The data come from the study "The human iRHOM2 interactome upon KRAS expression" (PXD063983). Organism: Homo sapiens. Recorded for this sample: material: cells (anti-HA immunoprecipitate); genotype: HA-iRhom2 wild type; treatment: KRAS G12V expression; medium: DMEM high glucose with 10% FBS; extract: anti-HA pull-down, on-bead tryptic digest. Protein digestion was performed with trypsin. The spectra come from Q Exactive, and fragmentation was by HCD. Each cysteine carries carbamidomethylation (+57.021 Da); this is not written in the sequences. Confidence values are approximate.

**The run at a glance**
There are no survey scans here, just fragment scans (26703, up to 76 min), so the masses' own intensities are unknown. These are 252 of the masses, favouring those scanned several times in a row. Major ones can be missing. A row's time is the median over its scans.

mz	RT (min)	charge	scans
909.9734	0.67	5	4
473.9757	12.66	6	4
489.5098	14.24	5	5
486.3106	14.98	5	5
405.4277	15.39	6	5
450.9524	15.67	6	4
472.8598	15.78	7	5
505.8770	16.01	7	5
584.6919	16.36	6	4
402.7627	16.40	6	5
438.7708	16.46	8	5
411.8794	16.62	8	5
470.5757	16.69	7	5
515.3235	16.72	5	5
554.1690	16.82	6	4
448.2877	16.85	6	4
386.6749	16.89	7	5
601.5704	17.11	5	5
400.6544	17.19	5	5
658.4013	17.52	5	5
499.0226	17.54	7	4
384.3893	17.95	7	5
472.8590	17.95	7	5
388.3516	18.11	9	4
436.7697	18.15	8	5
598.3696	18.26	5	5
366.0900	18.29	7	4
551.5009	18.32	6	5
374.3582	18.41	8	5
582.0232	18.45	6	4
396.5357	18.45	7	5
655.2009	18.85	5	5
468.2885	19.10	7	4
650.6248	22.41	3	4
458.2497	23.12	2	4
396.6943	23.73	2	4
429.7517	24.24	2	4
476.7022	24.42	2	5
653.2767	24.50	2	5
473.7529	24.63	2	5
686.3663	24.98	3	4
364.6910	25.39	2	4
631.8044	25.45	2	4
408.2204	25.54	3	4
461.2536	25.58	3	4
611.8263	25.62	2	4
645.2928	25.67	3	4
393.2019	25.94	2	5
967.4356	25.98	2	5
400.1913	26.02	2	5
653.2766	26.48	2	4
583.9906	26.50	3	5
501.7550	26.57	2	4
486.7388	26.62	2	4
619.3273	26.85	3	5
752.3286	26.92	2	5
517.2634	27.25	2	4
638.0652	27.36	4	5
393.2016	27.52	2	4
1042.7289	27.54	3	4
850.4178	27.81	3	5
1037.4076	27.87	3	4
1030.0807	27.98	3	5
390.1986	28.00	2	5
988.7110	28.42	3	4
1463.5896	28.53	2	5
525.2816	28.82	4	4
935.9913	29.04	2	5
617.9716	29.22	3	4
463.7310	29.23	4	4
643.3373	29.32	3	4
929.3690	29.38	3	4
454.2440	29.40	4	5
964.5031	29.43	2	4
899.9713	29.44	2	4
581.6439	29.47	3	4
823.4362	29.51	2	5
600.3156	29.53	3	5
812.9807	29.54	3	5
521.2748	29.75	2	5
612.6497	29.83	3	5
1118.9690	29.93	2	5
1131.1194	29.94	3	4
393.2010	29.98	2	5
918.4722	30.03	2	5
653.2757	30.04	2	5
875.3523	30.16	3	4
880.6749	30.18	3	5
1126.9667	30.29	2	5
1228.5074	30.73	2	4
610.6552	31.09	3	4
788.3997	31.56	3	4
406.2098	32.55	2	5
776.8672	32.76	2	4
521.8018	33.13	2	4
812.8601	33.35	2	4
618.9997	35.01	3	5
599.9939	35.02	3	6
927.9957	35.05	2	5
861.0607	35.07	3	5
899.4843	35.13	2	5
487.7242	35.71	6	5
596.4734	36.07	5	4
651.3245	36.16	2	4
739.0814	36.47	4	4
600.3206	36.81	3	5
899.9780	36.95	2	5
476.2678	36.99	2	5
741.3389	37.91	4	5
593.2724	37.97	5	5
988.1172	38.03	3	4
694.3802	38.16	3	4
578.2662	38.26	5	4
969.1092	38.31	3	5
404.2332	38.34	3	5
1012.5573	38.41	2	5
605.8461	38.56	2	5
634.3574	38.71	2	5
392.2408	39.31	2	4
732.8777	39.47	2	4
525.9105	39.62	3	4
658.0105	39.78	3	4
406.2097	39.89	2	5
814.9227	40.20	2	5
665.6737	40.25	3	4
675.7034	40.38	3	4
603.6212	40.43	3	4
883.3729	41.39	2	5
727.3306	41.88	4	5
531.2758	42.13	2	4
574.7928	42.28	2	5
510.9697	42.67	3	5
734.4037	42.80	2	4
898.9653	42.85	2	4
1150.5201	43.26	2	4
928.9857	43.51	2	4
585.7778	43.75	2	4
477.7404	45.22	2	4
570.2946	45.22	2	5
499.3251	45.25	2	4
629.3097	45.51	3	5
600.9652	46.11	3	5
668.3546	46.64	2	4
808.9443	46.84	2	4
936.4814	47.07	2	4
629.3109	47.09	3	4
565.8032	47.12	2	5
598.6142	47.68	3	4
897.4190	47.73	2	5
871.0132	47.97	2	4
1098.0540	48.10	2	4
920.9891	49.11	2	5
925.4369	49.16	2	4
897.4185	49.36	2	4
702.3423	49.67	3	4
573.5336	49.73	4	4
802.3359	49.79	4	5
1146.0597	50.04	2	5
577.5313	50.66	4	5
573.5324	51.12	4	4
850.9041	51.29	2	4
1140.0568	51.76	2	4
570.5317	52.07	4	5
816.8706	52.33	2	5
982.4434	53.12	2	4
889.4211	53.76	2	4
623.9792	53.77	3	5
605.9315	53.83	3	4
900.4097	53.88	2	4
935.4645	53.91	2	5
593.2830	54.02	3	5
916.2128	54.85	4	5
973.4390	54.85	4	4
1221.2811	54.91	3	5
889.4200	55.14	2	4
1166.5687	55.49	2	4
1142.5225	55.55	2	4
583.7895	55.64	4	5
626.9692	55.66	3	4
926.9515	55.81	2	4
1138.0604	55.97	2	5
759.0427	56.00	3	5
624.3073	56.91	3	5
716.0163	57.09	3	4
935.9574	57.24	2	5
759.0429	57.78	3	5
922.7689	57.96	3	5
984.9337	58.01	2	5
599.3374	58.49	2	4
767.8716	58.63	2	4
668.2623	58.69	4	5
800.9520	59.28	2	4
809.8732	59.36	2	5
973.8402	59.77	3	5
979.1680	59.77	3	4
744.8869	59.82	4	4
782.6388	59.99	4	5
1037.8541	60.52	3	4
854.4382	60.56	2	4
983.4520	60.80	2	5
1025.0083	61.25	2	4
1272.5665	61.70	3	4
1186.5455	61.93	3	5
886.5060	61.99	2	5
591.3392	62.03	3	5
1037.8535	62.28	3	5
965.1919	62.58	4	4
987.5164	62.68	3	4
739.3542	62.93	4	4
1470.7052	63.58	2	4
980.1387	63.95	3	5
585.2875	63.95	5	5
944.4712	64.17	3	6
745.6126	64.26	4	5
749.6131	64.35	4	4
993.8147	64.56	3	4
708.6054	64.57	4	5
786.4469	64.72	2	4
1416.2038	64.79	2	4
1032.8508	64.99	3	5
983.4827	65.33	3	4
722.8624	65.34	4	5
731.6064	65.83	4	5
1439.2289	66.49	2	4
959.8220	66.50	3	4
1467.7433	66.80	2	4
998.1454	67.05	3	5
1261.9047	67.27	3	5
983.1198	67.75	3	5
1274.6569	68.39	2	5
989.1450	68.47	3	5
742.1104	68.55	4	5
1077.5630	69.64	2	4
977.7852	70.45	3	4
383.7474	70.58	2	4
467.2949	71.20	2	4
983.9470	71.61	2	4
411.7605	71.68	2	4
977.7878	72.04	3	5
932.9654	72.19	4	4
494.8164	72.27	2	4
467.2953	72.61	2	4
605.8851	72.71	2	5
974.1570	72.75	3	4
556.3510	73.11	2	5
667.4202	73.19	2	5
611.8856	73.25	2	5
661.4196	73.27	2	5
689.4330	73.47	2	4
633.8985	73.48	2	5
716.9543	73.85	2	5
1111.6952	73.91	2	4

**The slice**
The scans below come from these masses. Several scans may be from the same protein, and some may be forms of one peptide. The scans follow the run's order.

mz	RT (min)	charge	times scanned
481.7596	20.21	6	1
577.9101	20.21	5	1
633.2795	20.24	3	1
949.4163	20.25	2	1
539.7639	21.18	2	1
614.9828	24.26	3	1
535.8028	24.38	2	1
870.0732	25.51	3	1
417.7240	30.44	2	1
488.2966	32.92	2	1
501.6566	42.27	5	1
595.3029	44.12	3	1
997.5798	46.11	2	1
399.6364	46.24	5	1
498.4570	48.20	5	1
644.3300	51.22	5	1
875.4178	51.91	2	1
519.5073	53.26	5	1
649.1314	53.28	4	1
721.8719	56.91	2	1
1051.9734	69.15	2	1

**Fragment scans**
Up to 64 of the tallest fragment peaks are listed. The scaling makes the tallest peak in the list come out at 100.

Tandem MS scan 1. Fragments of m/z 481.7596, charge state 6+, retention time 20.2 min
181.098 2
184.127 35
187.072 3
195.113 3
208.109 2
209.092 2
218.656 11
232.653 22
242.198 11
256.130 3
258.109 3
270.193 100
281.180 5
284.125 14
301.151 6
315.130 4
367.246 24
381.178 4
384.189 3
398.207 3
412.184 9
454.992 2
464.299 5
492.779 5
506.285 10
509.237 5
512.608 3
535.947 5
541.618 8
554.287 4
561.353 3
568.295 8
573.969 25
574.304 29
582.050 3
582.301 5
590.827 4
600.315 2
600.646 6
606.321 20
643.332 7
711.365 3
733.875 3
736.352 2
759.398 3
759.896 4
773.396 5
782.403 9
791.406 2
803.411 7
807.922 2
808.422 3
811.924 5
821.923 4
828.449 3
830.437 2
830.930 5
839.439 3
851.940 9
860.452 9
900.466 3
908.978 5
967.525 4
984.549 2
Identified fragments:
506.285,y4
984.549,y9
492.779,y9 2+
512.608,y15 3+
811.924,y16 2+ +S
541.618,y16 3+
860.452,y17 2+ +P
573.969,y17 3+
908.978,y18 2+ +P
606.321,y18 3+
270.193,b2 +RL
367.246,b3 +P
184.127,b3 2+
464.299,b4 +P
232.653,b4 2+
561.353,b5 +P
281.180,b5 2+
967.525,y9-NH3
590.827,y11-NH3 2+
759.398,y15-H2O 2+
759.896,y15-NH3 2+
803.411,y16-NH3 2+
851.940,y17-NH3 2+
900.466,y18-NH3 2+
242.198,a2
187.072,internal GE
195.113,internal PP
258.109,internal EQ
284.125,internal PGE
315.130,internal GEQ
381.178,internal PPGE
412.184,internal PGEQ
509.237,internal PPGEQ
574.304,y17 3+ isotope
Putative peptide: RLPPPPPGEQPPSGSGHGRPPGARPPHR
Certainty: 90%
Protein: Frizzled-8 (FZD8, Q9H461)

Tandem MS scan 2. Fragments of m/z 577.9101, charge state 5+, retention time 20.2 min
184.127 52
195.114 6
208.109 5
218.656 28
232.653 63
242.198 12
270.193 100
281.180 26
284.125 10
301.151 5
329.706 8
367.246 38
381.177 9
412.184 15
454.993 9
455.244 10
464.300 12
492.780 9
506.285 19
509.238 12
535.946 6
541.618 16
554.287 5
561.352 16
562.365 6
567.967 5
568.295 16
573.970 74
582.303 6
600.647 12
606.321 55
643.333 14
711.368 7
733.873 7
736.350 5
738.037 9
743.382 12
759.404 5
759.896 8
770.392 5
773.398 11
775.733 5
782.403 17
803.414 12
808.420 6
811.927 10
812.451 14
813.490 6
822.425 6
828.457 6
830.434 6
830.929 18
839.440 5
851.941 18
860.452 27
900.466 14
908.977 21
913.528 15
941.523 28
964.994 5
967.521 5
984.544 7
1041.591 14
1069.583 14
The same neutral mass as scan 1, at another charge and at about the same time. Recurring here: that scan's y9, y9 2+, y16 2+, y16 3+, y17 2+, y17 3+, y18 2+ and y18 3+.
Identified fragments:
506.285,y4
984.544,y9
492.780,y9 2+
811.927,y16 2+
541.618,y16 3+
860.452,y17 2+ +P
573.970,y17 3+
908.977,y18 2+ +P
606.321,y18 3+
743.382,y22 3+
775.733,y23 3+ +P
270.193,b2 +RL
367.246,b3 +P
184.127,b3 2+
464.300,b4 +P
232.653,b4 2+
561.352,b5 +P
281.180,b5 2+
329.706,b6 2+ +P
941.523,b9 +PGE
1069.583,b10 +Q
967.521,y9-NH3
759.404,y15-H2O 2+
759.896,y15-NH3 2+
803.414,y16-NH3 2+
851.941,y17-NH3 2+
900.466,y18-NH3 2+
242.198,a2
913.528,a9
1041.591,a10
195.114,internal PP
284.125,internal PGE
381.177,internal PPGE
412.184,internal PGEQ
509.238,internal PPGEQ
Putative peptide: RLPPPPPGEQPPSGSGHGRPPGARPPHR
Certainty: 90%
Protein: Frizzled-8 (FZD8, Q9H461)

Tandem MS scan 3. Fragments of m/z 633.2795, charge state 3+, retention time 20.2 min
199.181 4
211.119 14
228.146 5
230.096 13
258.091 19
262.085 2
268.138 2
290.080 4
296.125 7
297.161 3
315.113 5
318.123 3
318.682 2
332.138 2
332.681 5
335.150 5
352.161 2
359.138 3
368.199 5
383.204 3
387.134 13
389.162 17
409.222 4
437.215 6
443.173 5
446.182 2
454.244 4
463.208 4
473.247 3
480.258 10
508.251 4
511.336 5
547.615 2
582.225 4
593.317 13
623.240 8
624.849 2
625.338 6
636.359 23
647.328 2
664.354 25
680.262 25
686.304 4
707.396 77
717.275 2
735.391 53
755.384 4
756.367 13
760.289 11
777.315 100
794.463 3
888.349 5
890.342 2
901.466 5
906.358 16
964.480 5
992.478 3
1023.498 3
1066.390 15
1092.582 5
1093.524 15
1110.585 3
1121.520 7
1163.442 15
Identified fragments:
335.150,y2 +CR
463.208,y3 +Q
623.240,y4 +C
680.262,y5 +G
777.315,y6 +P
389.162,y6 2+
906.358,y7 +E
1066.390,y8 +C
1163.442,y9 +P
582.225,y9 2+
228.146,b2 +AR
593.317,b7
297.161,b7 2+
664.354,b8 +A
332.681,b8 2+
735.391,b9 +A
368.199,b9 2+
992.478,b11 +PC
1121.520,b12 +E
318.123,y2-NH3
446.182,y3-NH3
760.289,y6-NH3
888.349,y7-H2O
211.119,b2-NH3
647.328,b8-NH3
636.359,a8
707.396,a9
964.480,a11
1093.524,a12
230.096,internal PC-CO
258.091,internal PC
262.085,internal CE-CO
290.080,internal CE
315.113,internal PGC
387.134,internal PCE
437.215,internal PPGGGA
443.173,internal PGCQ
Putative peptide: ARPPGGGAAPCEPGCQCR
Certainty: 99%
Protein: Frizzled-8 (FZD8, Q9H461)

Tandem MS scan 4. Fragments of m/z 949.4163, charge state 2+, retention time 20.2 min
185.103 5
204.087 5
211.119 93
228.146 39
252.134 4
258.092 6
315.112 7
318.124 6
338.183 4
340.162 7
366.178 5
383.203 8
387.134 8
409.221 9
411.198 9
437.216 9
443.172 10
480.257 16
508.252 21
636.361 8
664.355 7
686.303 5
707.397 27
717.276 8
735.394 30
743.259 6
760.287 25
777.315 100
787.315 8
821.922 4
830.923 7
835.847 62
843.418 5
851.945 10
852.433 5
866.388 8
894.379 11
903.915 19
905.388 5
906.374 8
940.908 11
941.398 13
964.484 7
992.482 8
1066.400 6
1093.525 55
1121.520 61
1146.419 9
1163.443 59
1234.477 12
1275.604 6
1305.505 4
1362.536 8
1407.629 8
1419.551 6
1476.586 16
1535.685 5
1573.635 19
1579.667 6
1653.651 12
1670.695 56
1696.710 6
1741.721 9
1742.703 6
The same neutral mass as scan 3, at another charge and at about the same time. Recurring here: scan 3's b2, b8, b9, b11, b12, y6, y8 and y9.
Identified fragments:
777.315,y6
1066.400,y8 +CE
1163.443,y9 +P
1234.477,y10 +A
1305.505,y11 +A
1362.536,y12 +G
1419.551,y13 +G
1476.586,y14 +G
1573.635,y15 +P
787.315,y15 2+
1670.695,y16 +P
835.847,y16 2+
228.146,b2 +AR
664.355,b8
735.394,b9 +A
992.482,b11 +PC
1121.520,b12 +E
1275.604,b14 +PG
318.124,y2-NH3
760.287,y6-NH3
1146.419,y9-NH3
1653.651,y16-NH3
905.388,y17-NH3 2+
211.119,b2-NH3
636.361,a8
707.397,a9
964.484,a11
1093.525,a12
940.908,precursor-NH3 2+
252.134,internal PPG
258.092,internal PC
315.112,internal PGC
340.162,internal PGGGA
366.178,internal PPGGG
387.134,internal PCE
411.198,internal PGGGAA
437.216,internal PPGGGA
443.172,internal PGCQ
Putative peptide: ARPPGGGAAPCEPGCQCR
Certainty: 99%
Protein: Frizzled-8 (FZD8, Q9H461)

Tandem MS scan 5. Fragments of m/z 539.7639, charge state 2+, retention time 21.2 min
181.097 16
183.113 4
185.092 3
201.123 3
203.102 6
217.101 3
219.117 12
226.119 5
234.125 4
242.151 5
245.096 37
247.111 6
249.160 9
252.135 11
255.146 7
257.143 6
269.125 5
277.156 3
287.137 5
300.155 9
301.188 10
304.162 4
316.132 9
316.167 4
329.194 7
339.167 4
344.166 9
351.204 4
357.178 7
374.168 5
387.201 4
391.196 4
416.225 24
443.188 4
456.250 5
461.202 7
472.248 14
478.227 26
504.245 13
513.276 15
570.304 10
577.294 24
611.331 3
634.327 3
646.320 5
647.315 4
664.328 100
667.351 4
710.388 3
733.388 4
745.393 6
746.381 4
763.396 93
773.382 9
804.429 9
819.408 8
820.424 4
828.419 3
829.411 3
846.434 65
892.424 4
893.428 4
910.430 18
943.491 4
Identified fragments:
304.162,y2 +ER
391.196,y3 +S
478.227,y4 +S
577.294,y5 +V
664.328,y6 +S
763.396,y7 +V
910.430,y8 +M[Oxidation]
504.245,y9 2+ +P
316.132,b3 +APM[Oxidation]
287.137,y2-NH3
374.168,y3-NH3
461.202,y4-NH3
646.320,y6-H2O
745.393,y7-H2O
846.434,y8-CH4SO
892.424,y8-H2O
943.491,y9-CH4SO
472.248,y9-CH4SO 2+
252.135,b3-CH4SO
351.204,b4-CH4SO
217.101,internal PM[Oxidation]-CO
219.117,internal M[Oxidation]V-CO
245.096,internal PM[Oxidation]
247.111,internal M[Oxidation]V
344.166,internal PM[Oxidation]V
893.428,y8-H2O isotope
Putative peptide: APM[Oxidation]VSVSSER
Certainty: 99%
Protein: Frizzled-8 (FZD8, Q9H461)

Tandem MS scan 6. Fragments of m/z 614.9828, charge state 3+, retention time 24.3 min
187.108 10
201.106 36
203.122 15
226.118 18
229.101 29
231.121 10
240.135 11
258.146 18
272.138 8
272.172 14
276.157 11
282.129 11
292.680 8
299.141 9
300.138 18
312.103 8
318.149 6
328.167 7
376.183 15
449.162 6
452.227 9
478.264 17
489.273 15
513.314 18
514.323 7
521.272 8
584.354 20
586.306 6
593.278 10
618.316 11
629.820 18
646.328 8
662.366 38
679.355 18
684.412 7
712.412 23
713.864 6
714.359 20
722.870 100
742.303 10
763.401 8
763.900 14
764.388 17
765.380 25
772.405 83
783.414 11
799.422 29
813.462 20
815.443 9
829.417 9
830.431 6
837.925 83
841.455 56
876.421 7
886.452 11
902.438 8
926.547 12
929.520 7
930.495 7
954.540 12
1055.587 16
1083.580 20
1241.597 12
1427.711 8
Identified fragments:
452.227,y3 +YNR
662.366,y5 +PL
799.422,y6 +H
478.264,y7 2+ +R
586.306,y9 2+ +SE
629.820,y10 2+ +S
679.355,y11 2+ +V
722.870,y12 2+ +S
772.405,y13 2+ +V
837.925,y14 2+ +M
886.452,y15 2+ +P
300.138,b3 +APM
1241.597,y10-NH3
1427.711,y12-NH3
713.864,y12-H2O 2+
714.359,y12-NH3 2+
763.401,y13-H2O 2+
829.417,y14-NH3 2+
282.129,b3-H2O
187.108,internal VS
201.106,internal PM-CO
229.101,internal PM
318.149,internal MVS
328.167,internal PMV
763.900,y13-H2O 2+ isotope
Putative peptide: APMVSVSSERHPLYNR
Certainty: 99%
Protein: Frizzled-8 (FZD8, Q9H461)
Probable co-eluting peptide: RAATLAQELEK [z=2] - y2 276.157, b5 513.314, b6 584.354, b7 712.412, b8 841.455, b9 954.540, b10 1083.580

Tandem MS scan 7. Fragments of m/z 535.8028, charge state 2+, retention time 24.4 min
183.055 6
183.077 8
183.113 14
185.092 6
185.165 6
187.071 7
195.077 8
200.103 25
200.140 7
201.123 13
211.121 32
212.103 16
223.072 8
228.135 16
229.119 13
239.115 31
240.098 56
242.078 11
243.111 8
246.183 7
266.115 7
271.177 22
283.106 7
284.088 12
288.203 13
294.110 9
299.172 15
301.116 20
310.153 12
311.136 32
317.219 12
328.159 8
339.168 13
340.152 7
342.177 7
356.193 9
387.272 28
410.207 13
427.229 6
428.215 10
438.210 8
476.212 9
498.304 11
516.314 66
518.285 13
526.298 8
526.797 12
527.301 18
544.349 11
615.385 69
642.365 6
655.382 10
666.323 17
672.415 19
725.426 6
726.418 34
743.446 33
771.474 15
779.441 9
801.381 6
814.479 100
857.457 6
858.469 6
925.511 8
Identified fragments:
288.203,y2 +IR
387.272,y3 +V
516.314,y4 +E
615.385,y5 +V
743.446,y6 +Q
814.479,y7 +A
328.159,b3 +QQA
271.177,y2-NH3
498.304,y4-H2O
725.426,y6-H2O
726.418,y6-NH3
925.511,y8-NH3
239.115,b2-H2O
240.098,b2-NH3
310.153,b3-H2O
311.136,b3-NH3
438.210,b4-H2O
666.323,b6-H2O
526.797,precursor-H2O 2+
200.103,internal QA
200.140,internal QV-CO
201.123,internal VE-CO
228.135,internal QV
229.119,internal VE
299.172,internal AQV
427.229,internal QAQV
428.215,internal AQVE
Putative peptide: QQAQVEVIR
Certainty: 99%
Protein: Intermembrane lipid transfer protein VPS13C (VPS13C, Q709C8)

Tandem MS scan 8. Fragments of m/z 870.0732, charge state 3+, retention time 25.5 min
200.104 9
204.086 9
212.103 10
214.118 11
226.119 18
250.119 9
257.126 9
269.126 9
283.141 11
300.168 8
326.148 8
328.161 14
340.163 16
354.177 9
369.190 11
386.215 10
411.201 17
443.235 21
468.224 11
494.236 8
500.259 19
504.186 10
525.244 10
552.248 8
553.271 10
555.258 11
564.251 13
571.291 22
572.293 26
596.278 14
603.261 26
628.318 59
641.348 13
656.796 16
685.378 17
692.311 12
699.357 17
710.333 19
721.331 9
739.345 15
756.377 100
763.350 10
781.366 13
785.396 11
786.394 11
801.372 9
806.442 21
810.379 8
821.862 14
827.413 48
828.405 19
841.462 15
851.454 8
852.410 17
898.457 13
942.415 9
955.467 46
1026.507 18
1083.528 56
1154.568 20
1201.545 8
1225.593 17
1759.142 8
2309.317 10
Identified fragments:
386.215,y4
443.235,y5 +G
500.259,y6 +G
571.291,y7 +A
628.318,y8 +G
699.357,y9 +A
756.377,y10 +G
827.413,y11 +A
898.457,y12 +A
955.467,y13 +G
1026.507,y14 +A
1083.528,y15 +G
1154.568,y16 +A
1225.593,y17 +A
603.261,b7
942.415,b12
369.190,y4-NH3
739.345,y10-NH3
810.379,y11-NH3
200.104,internal GAA
212.103,internal GGP
214.118,internal AAA
226.119,internal GAP
257.126,internal AGGA
269.126,internal GGPG
283.141,internal GGAP
340.163,internal PGAGG
411.201,internal PGAGGA
Putative peptide: VACSGGAPGAGGAGGAGGAAAGAGAAGAGAGGPGGR
Certainty: 90%
Protein: Frizzled-8 (FZD8, Q9H461)

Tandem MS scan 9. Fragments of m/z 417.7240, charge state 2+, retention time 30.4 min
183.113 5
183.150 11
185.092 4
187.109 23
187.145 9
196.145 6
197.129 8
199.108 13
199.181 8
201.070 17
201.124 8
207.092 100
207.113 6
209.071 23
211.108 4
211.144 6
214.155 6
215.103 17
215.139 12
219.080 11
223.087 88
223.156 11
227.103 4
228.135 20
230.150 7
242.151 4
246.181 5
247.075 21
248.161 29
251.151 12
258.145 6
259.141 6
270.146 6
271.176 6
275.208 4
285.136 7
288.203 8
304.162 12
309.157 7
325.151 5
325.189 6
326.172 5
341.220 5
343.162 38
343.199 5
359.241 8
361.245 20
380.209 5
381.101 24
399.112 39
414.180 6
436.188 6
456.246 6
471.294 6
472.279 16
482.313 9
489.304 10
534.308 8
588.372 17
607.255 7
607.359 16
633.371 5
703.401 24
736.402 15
Identified fragments:
248.161,y2 +TK
361.245,y3 +L
489.304,y4 +Q
588.372,y5 +V
703.401,y6 +D
247.075,b2 +MD
230.150,y2-H2O
471.294,y4-H2O
472.279,y4-NH3
343.199,y6-H2O 2+
219.080,a2
Putative peptide: MDVQLTK
Certainty: 99%
Protein: Intermembrane lipid transfer protein VPS13C (VPS13C, Q709C8)

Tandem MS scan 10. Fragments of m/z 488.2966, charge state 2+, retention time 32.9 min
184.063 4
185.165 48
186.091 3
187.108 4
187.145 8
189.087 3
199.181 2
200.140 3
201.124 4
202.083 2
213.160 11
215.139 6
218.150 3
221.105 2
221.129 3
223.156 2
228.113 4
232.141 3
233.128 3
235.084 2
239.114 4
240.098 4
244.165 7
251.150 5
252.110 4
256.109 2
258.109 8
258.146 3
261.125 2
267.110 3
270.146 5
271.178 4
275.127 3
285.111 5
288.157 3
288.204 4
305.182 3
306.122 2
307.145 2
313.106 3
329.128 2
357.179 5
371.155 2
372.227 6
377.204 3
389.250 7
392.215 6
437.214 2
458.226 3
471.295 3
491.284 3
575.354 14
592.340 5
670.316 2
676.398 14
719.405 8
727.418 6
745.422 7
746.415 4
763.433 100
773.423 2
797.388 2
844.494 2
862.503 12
Identified fragments:
288.204,y2 +IR
389.250,y3 +T
575.354,y5 +SV
676.398,y6 +T
763.433,y7 +S
862.503,y8 +V
213.160,b2 +LV
271.178,y2-NH3
372.227,y3-NH3
471.295,y4-NH3
745.422,y7-H2O
844.494,y8-H2O
185.165,a2
187.108,internal VS
187.145,internal TI-CO
189.087,internal ST
201.124,internal VT
215.139,internal TI
270.146,internal VST-H2O
288.157,internal VST
Putative peptide: LVSTSVTIR
Certainty: 99%
Protein: Intermembrane lipid transfer protein VPS13C (VPS13C, Q709C8)

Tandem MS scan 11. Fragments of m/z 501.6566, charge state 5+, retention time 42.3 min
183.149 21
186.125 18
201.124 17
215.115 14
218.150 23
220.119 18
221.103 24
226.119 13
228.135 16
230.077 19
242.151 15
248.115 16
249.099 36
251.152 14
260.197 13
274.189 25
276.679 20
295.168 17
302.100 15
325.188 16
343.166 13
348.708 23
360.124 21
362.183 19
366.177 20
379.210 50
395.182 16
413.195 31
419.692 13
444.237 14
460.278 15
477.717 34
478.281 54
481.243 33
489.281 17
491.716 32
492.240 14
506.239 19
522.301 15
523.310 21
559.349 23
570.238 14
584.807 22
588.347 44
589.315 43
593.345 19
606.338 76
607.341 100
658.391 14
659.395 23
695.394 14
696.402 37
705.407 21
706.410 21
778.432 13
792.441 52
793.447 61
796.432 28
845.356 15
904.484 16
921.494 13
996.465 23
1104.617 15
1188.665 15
Identified fragments:
218.150,y2 +AK
460.278,y4 +EL
559.349,y5 +V
696.402,y6 +H
348.708,y6 2+
584.807,y10 2+
413.195,b3 +FQH
845.356,b7
491.716,b8 2+ +H
201.124,y2-NH3
395.182,b3-H2O
492.240,b4-H2O
Putative peptide: FQHPSTM[Oxidation]HILQPM[Oxidation]DIHVELAK
Certainty: 90%
Protein: Intermembrane lipid transfer protein VPS13C (VPS13C, Q709C8)
Probable co-eluting peptide: PSKGPLQSVQVFGR [z=3] - y3 379.210, y4 478.281, y5 606.338, y6 705.407, y7 792.441

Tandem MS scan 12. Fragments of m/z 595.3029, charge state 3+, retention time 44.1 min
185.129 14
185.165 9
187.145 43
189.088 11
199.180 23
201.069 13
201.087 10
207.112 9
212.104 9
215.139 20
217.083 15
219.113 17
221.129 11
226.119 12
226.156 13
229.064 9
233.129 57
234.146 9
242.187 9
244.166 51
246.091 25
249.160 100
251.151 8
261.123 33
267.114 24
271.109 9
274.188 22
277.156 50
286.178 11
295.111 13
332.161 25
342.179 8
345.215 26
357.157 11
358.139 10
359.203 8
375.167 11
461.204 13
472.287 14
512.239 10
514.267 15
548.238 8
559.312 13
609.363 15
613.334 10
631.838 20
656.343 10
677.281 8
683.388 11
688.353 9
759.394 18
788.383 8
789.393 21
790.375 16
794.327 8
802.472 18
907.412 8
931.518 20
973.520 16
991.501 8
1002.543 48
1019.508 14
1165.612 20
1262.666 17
Identified fragments:
244.166,y2 +PK
345.215,y3 +T
802.472,y7
931.518,y8 +E
1002.543,y9 +A
1165.612,y10 +Y
1262.666,y11 +P
631.838,y11 2+
277.156,b2 +LY
226.156,y2-H2O
249.160,a2
332.161,internal PYA
375.167,internal NPY
461.204,internal PYAE
548.238,internal PYAES
677.281,internal PYAESE
Putative peptide: LYMNPYAESELKTPK
Certainty: 99%
Protein: Intermembrane lipid transfer protein VPS13C (VPS13C, Q709C8)

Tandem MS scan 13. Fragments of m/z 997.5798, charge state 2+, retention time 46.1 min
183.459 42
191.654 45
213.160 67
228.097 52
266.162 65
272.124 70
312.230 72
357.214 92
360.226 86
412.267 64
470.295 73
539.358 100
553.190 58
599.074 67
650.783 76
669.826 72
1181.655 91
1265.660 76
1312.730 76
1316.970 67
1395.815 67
Identified fragments:
412.267,y3 +HKK
1181.655,y10
357.214,b3 +LKD
470.295,b4 +I
Putative peptide: LKDIIVMNVDLQSIHKK
Certainty: 90%
Protein: Intermembrane lipid transfer protein VPS13C (VPS13C, Q709C8)

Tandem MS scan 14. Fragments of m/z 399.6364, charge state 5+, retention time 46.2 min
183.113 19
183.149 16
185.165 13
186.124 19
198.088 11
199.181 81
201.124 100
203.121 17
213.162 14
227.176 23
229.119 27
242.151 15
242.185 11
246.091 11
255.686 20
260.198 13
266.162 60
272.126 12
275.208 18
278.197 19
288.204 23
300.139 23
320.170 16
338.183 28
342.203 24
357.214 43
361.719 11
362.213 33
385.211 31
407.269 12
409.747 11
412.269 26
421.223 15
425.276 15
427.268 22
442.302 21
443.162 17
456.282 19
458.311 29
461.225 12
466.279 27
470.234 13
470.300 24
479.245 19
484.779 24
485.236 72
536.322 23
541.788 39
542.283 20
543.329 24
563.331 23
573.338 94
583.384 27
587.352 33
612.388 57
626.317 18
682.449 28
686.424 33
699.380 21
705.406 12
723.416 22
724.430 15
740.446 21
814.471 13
Same neutral mass as scan 13, in a different charge state and at about the same time. Recurring here: that scan's b3, b4 and y3.
Identified fragments:
275.208,y2 +KK
412.269,y3 +H
612.388,y5 +SI
740.446,y6 +Q
427.268,y7 2+ +L
484.779,y8 2+ +D
242.185,b2 +LK
357.214,b3 +D
470.300,b4 +I
583.384,b5 +I
682.449,b6 +V
723.416,y6-NH3
361.719,y6-H2O 2+
362.213,y6-NH3 2+
442.302,a4
320.170,internal SIH-H2O
338.183,internal SIH
342.203,internal DII
466.279,internal SIHK
Putative peptide: LKDIIVMNVDLQSIHKK
Certainty: 99%
Protein: Intermembrane lipid transfer protein VPS13C (VPS13C, Q709C8)

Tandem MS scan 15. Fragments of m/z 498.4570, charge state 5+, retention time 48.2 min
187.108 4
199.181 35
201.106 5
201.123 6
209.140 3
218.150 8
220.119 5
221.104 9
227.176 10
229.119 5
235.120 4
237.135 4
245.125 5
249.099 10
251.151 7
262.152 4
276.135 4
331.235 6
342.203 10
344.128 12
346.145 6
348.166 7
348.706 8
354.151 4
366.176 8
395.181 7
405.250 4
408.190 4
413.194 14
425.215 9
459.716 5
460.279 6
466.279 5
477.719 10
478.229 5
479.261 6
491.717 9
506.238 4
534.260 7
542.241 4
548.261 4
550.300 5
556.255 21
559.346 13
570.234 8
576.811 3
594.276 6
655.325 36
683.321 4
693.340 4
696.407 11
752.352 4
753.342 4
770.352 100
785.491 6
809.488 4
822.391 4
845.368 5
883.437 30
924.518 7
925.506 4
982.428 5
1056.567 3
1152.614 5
Compared with scan 11, the neutral mass is about 16.00 Da lighter. Recurring here: that scan's b3, b7, b8 2+, y2, y4, y5, y6 and y6 2+. Shifted by that mass, divided by the ion's charge: scan 11's y10 2+ to 576.811.
Identified fragments:
218.150,y2 +AK
331.235,y3 +L
460.279,y4 +E
559.346,y5 +V
696.407,y6 +H
348.706,y6 2+
809.488,y7 +I
405.250,y7 2+
924.518,y8 +D
1152.614,y10 +PM
576.811,y10 2+
276.135,b2 +FQ
413.194,b3 +H
845.368,b7
982.428,b8 +H
491.717,b8 2+
548.261,b9 2+ +I
201.123,y2-NH3
395.181,b3-H2O
344.128,internal PMD
366.176,internal DIH
479.261,internal IHVE
570.234,internal PSTM[Oxidation]H
594.276,internal PMDIH
683.321,internal PSTM[Oxidation]HI
693.340,internal PMDIHV
Putative peptide: FQHPSTM[Oxidation]HILQPMDIHVELAK
Certainty: 99%
Protein: Intermembrane lipid transfer protein VPS13C (VPS13C, Q709C8)
Probable co-eluting peptide: ILDVMYSR [z=2] - b2 227.176, y2 262.152, b3 342.203, y3 425.215, y4 556.255, y5 655.325, y6 770.352, y7 883.437

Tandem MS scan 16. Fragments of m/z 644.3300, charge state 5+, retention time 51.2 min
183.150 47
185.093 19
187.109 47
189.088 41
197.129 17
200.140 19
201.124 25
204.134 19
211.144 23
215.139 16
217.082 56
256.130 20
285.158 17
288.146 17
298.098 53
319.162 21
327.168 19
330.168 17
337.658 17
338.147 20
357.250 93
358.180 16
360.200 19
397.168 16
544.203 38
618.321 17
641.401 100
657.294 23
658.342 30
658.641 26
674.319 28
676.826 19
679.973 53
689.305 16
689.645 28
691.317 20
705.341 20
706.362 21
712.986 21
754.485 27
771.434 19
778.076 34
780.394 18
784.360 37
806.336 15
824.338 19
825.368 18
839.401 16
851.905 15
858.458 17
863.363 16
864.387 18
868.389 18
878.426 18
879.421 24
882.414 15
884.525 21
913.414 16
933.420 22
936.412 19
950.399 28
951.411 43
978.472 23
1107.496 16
Identified fragments:
357.250,y3 +PLK
641.401,y6 +GNL
754.485,y7 +L
298.098,b2 +HC
397.168,b3 +V
544.203,b4 +M[Oxidation]
657.294,b5 +I
936.412,b16 2+
689.305,b18 3+ +GH
712.986,b19 3+ +A
878.426,b24 3+
285.158,internal AVN
360.200,internal VM[Oxidation]I
689.645,b18 3+ isotope
Putative peptide: HCVM[Oxidation]IATAGDRTEEFHGHAVNLLGNLPLK picked at isotope +1
Certainty: 85%
Protein: Chaperone Ric-8A (RIC8A, Q9NPQ8)

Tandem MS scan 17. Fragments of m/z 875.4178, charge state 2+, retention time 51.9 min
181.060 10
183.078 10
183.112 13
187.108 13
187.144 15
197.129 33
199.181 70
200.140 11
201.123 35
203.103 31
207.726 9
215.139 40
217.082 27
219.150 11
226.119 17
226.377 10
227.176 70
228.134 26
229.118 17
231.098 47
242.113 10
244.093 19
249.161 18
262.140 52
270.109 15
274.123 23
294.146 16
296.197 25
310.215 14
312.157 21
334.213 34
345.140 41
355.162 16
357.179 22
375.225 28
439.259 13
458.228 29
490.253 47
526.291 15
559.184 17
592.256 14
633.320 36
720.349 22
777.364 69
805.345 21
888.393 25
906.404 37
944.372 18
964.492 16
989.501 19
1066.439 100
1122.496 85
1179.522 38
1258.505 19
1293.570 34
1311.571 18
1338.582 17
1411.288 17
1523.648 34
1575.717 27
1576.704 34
Identified fragments:
262.140,y2 +DK
375.225,y3 +L
490.253,y4 +D
720.349,y6 +TE
777.364,y7 +G
906.404,y8 +E
1066.439,y9 +C
1179.522,y10 +L
1293.570,y11 +N
1523.648,y13 +TE
227.176,b2 +IL
888.393,y8-H2O
310.215,b3-H2O
439.259,b4-H2O
199.181,a2
345.140,internal TEN
357.179,internal ENL
458.228,internal LTEN
Putative peptide: ILTENLCEGTEDLDK
Certainty: 99%
Protein: Intermembrane lipid transfer protein VPS13C (VPS13C, Q709C8)

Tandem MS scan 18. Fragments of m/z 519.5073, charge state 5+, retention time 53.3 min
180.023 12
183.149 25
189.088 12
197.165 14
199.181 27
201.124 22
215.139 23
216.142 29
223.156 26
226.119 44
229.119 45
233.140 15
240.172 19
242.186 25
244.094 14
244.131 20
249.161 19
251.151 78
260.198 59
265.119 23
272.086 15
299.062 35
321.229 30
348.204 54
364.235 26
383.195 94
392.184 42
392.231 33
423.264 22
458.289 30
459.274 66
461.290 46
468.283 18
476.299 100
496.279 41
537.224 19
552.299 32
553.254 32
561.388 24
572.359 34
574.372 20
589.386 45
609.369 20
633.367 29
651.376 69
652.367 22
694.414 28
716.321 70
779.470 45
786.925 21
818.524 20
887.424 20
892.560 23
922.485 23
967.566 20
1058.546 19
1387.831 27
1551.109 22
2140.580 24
Identified fragments:
260.198,y2 +IK
423.264,y3 +Y
552.299,y4 +E
651.376,y5 +V
779.470,y6 +K
892.560,y7 +L
1387.831,y12
694.414,y12 2+
476.299,b4
589.386,b5 +L
652.367,b12 2+
242.186,y2-H2O
633.367,y5-H2O
321.229,b3-H2O
458.289,b4-H2O
459.274,b4-NH3
572.359,b5-NH3
561.388,a5
348.204,internal PLH
364.235,internal LHL
383.195,internal PGLD
392.184,internal VEY
461.290,internal PLHL
496.279,internal PGLDL
574.372,internal PLHLI
Putative peptide: KPLHLISSSDKPGLDLLKVEYIK
Certainty: 90%
Protein: Intermembrane lipid transfer protein VPS13C (VPS13C, Q709C8)

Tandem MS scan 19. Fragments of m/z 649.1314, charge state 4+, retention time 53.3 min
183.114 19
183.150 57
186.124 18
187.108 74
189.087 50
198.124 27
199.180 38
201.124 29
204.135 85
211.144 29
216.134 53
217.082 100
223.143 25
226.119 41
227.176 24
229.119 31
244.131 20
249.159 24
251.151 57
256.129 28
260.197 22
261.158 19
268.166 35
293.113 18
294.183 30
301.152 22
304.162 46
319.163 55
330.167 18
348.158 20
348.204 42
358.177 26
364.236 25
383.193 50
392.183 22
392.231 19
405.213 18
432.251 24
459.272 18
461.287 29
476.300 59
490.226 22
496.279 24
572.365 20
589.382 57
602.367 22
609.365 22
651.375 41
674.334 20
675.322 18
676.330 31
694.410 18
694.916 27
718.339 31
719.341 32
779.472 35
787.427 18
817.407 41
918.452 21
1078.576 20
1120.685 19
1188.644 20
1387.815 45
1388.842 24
Same neutral mass as scan 18, in a different charge state and at about the same time. Shared peaks include scan 18's b4, b5, y2, y5, y6, y12 and y12 2+.
Identified fragments:
260.197,y2 +IK
651.375,y5 +VEY
779.472,y6 +K
1387.815,y12
694.410,y12 2+
476.300,b4
589.382,b5 +L
1078.576,b10
459.272,b4-NH3
572.365,b5-NH3
694.916,y12 2+ isotope
Putative peptide: KPLHLISSSDKPGLDLLKVEYIK
Certainty: 90%
Protein: Intermembrane lipid transfer protein VPS13C (VPS13C, Q709C8)

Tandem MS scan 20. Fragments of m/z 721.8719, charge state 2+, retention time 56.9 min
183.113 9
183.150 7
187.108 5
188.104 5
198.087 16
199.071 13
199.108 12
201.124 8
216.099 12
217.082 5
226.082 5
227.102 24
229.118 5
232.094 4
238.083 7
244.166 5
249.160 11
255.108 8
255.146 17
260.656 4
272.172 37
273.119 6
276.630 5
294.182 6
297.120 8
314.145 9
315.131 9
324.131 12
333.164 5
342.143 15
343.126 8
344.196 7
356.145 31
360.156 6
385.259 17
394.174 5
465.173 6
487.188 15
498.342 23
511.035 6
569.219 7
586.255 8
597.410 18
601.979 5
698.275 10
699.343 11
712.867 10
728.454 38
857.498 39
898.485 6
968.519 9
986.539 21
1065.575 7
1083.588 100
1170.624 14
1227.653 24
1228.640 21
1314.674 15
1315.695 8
Identified fragments:
272.172,y2 +PR
385.259,y3 +L
498.342,y4 +L
597.410,y5 +V
728.454,y6 +M
857.498,y7 +E
986.539,y8 +E
1083.588,y9 +P
1170.624,y10 +S
1227.653,y11 +G
1314.674,y12 +S
216.099,b2 +QS
273.119,b3 +G
360.156,b4 +S
586.255,b6 +PE
255.146,y2-NH3
968.519,y8-H2O
1065.575,y9-H2O
198.087,b2-H2O
199.071,b2-NH3
255.108,b3-H2O
342.143,b4-H2O
343.126,b4-NH3
569.219,b6-NH3
698.275,b7-NH3
188.104,a2
712.867,precursor-H2O 2+
199.108,internal PE-CO
227.102,internal PE
232.094,internal SGS
356.145,internal PEE
487.188,internal PEEM
699.343,internal PEEMVL
Putative peptide: QSGSPEEMVLLPR
Certainty: 99%
Protein: Intermembrane lipid transfer protein VPS13C (VPS13C, Q709C8)

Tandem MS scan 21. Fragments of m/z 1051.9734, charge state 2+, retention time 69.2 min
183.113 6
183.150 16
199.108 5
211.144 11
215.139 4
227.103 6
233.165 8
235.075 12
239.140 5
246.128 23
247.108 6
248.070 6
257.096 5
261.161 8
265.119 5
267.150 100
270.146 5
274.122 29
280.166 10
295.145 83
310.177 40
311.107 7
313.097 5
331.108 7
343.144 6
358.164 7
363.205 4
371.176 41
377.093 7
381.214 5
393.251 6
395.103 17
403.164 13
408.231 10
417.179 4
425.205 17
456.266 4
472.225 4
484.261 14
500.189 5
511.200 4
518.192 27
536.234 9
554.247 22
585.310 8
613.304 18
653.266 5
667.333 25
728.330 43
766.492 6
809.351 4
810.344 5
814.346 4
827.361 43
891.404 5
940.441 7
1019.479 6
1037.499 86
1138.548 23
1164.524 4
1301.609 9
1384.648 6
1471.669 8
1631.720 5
Identified fragments:
310.177,y2 +YK
425.205,y3 +D
554.247,y4 +E
667.333,y5 +L
827.361,y6 +C
940.441,y7 +I
1037.499,y8 +P
1138.548,y9 +T
1301.609,y10 +Y
295.145,b2 +FF
408.231,b3 +L
536.234,y4-H2O
809.351,y6-H2O
1384.648,y11-CH4SO
1631.720,y13-CH4SO
267.150,a2
183.150,internal PI-CO
199.108,internal TP
211.144,internal PI
233.165,internal FL-CO
235.075,internal SM[Oxidation]
246.128,internal LC-CO
247.108,internal YT-H2O
248.070,internal CS
261.161,internal FL
265.119,internal YT
274.122,internal LC
311.107,internal M[Oxidation]Y
358.164,internal LED
371.176,internal PIC
377.093,internal CSM[Oxidation]-H2O
395.103,internal CSM[Oxidation]
403.164,internal CLE
472.225,internal TPIC
484.261,internal PICL
518.192,internal CLED
613.304,internal PICLE
728.330,internal PICLED
Putative peptide: FFLCSM[Oxidation]YTPICLEDYK
Certainty: 99%
Protein: Frizzled-8 (FZD8, Q9H461)

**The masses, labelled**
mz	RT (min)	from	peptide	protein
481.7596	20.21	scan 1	RLPPPPPGEQPPSGSGHGRPPGARPPHR	FZD8
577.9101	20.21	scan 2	RLPPPPPGEQPPSGSGHGRPPGARPPHR	FZD8
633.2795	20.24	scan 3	ARPPGGGAAPCEPGCQCR	FZD8
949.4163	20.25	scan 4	ARPPGGGAAPCEPGCQCR	FZD8
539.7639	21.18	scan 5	APM[Oxidation]VSVSSER	FZD8
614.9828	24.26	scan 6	APMVSVSSERHPLYNR	FZD8
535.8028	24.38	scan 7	QQAQVEVIR	VPS13C
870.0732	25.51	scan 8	VACSGGAPGAGGAGGAGGAAAGAGAAGAGAGGPGGR	FZD8
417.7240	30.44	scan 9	MDVQLTK	VPS13C
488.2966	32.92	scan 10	LVSTSVTIR	VPS13C
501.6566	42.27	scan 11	FQHPSTM[Oxidation]HILQPM[Oxidation]DIHVELAK	VPS13C
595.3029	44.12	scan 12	LYMNPYAESELKTPK	VPS13C
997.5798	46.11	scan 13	LKDIIVMNVDLQSIHKK	VPS13C
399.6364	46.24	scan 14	LKDIIVMNVDLQSIHKK	VPS13C
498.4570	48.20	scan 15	FQHPSTM[Oxidation]HILQPMDIHVELAK	VPS13C
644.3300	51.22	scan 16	HCVM[Oxidation]IATAGDRTEEFHGHAVNLLGNLPLK picked at isotope +1	RIC8A
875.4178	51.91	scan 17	ILTENLCEGTEDLDK	VPS13C
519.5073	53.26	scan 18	KPLHLISSSDKPGLDLLKVEYIK	VPS13C
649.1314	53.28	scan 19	KPLHLISSSDKPGLDLLKVEYIK	VPS13C
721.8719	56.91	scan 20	QSGSPEEMVLLPR	VPS13C
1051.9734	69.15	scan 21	FFLCSM[Oxidation]YTPICLEDYK	FZD8

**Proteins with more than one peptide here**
- Scans 1, 2, 3, 4, 5, 6, 8 and 21: 6 peptides of Frizzled-8 (FZD8, Q9H461). These scans cover residues 86-101, 166-193, 218-251 and 338-373 of its 694 residues.
- Scans 7, 9, 10, 11, 12, 13, 14, 15, 17, 18, 19 and 20: 9 peptides of Intermembrane lipid transfer protein VPS13C (VPS13C, Q709C8). These scans cover residues 305-319, 446-454, 536-544, 772-792, 975-997, 1292-1298, 1366-1380, 1644-1660 and 2992-3004 of its 3753 residues.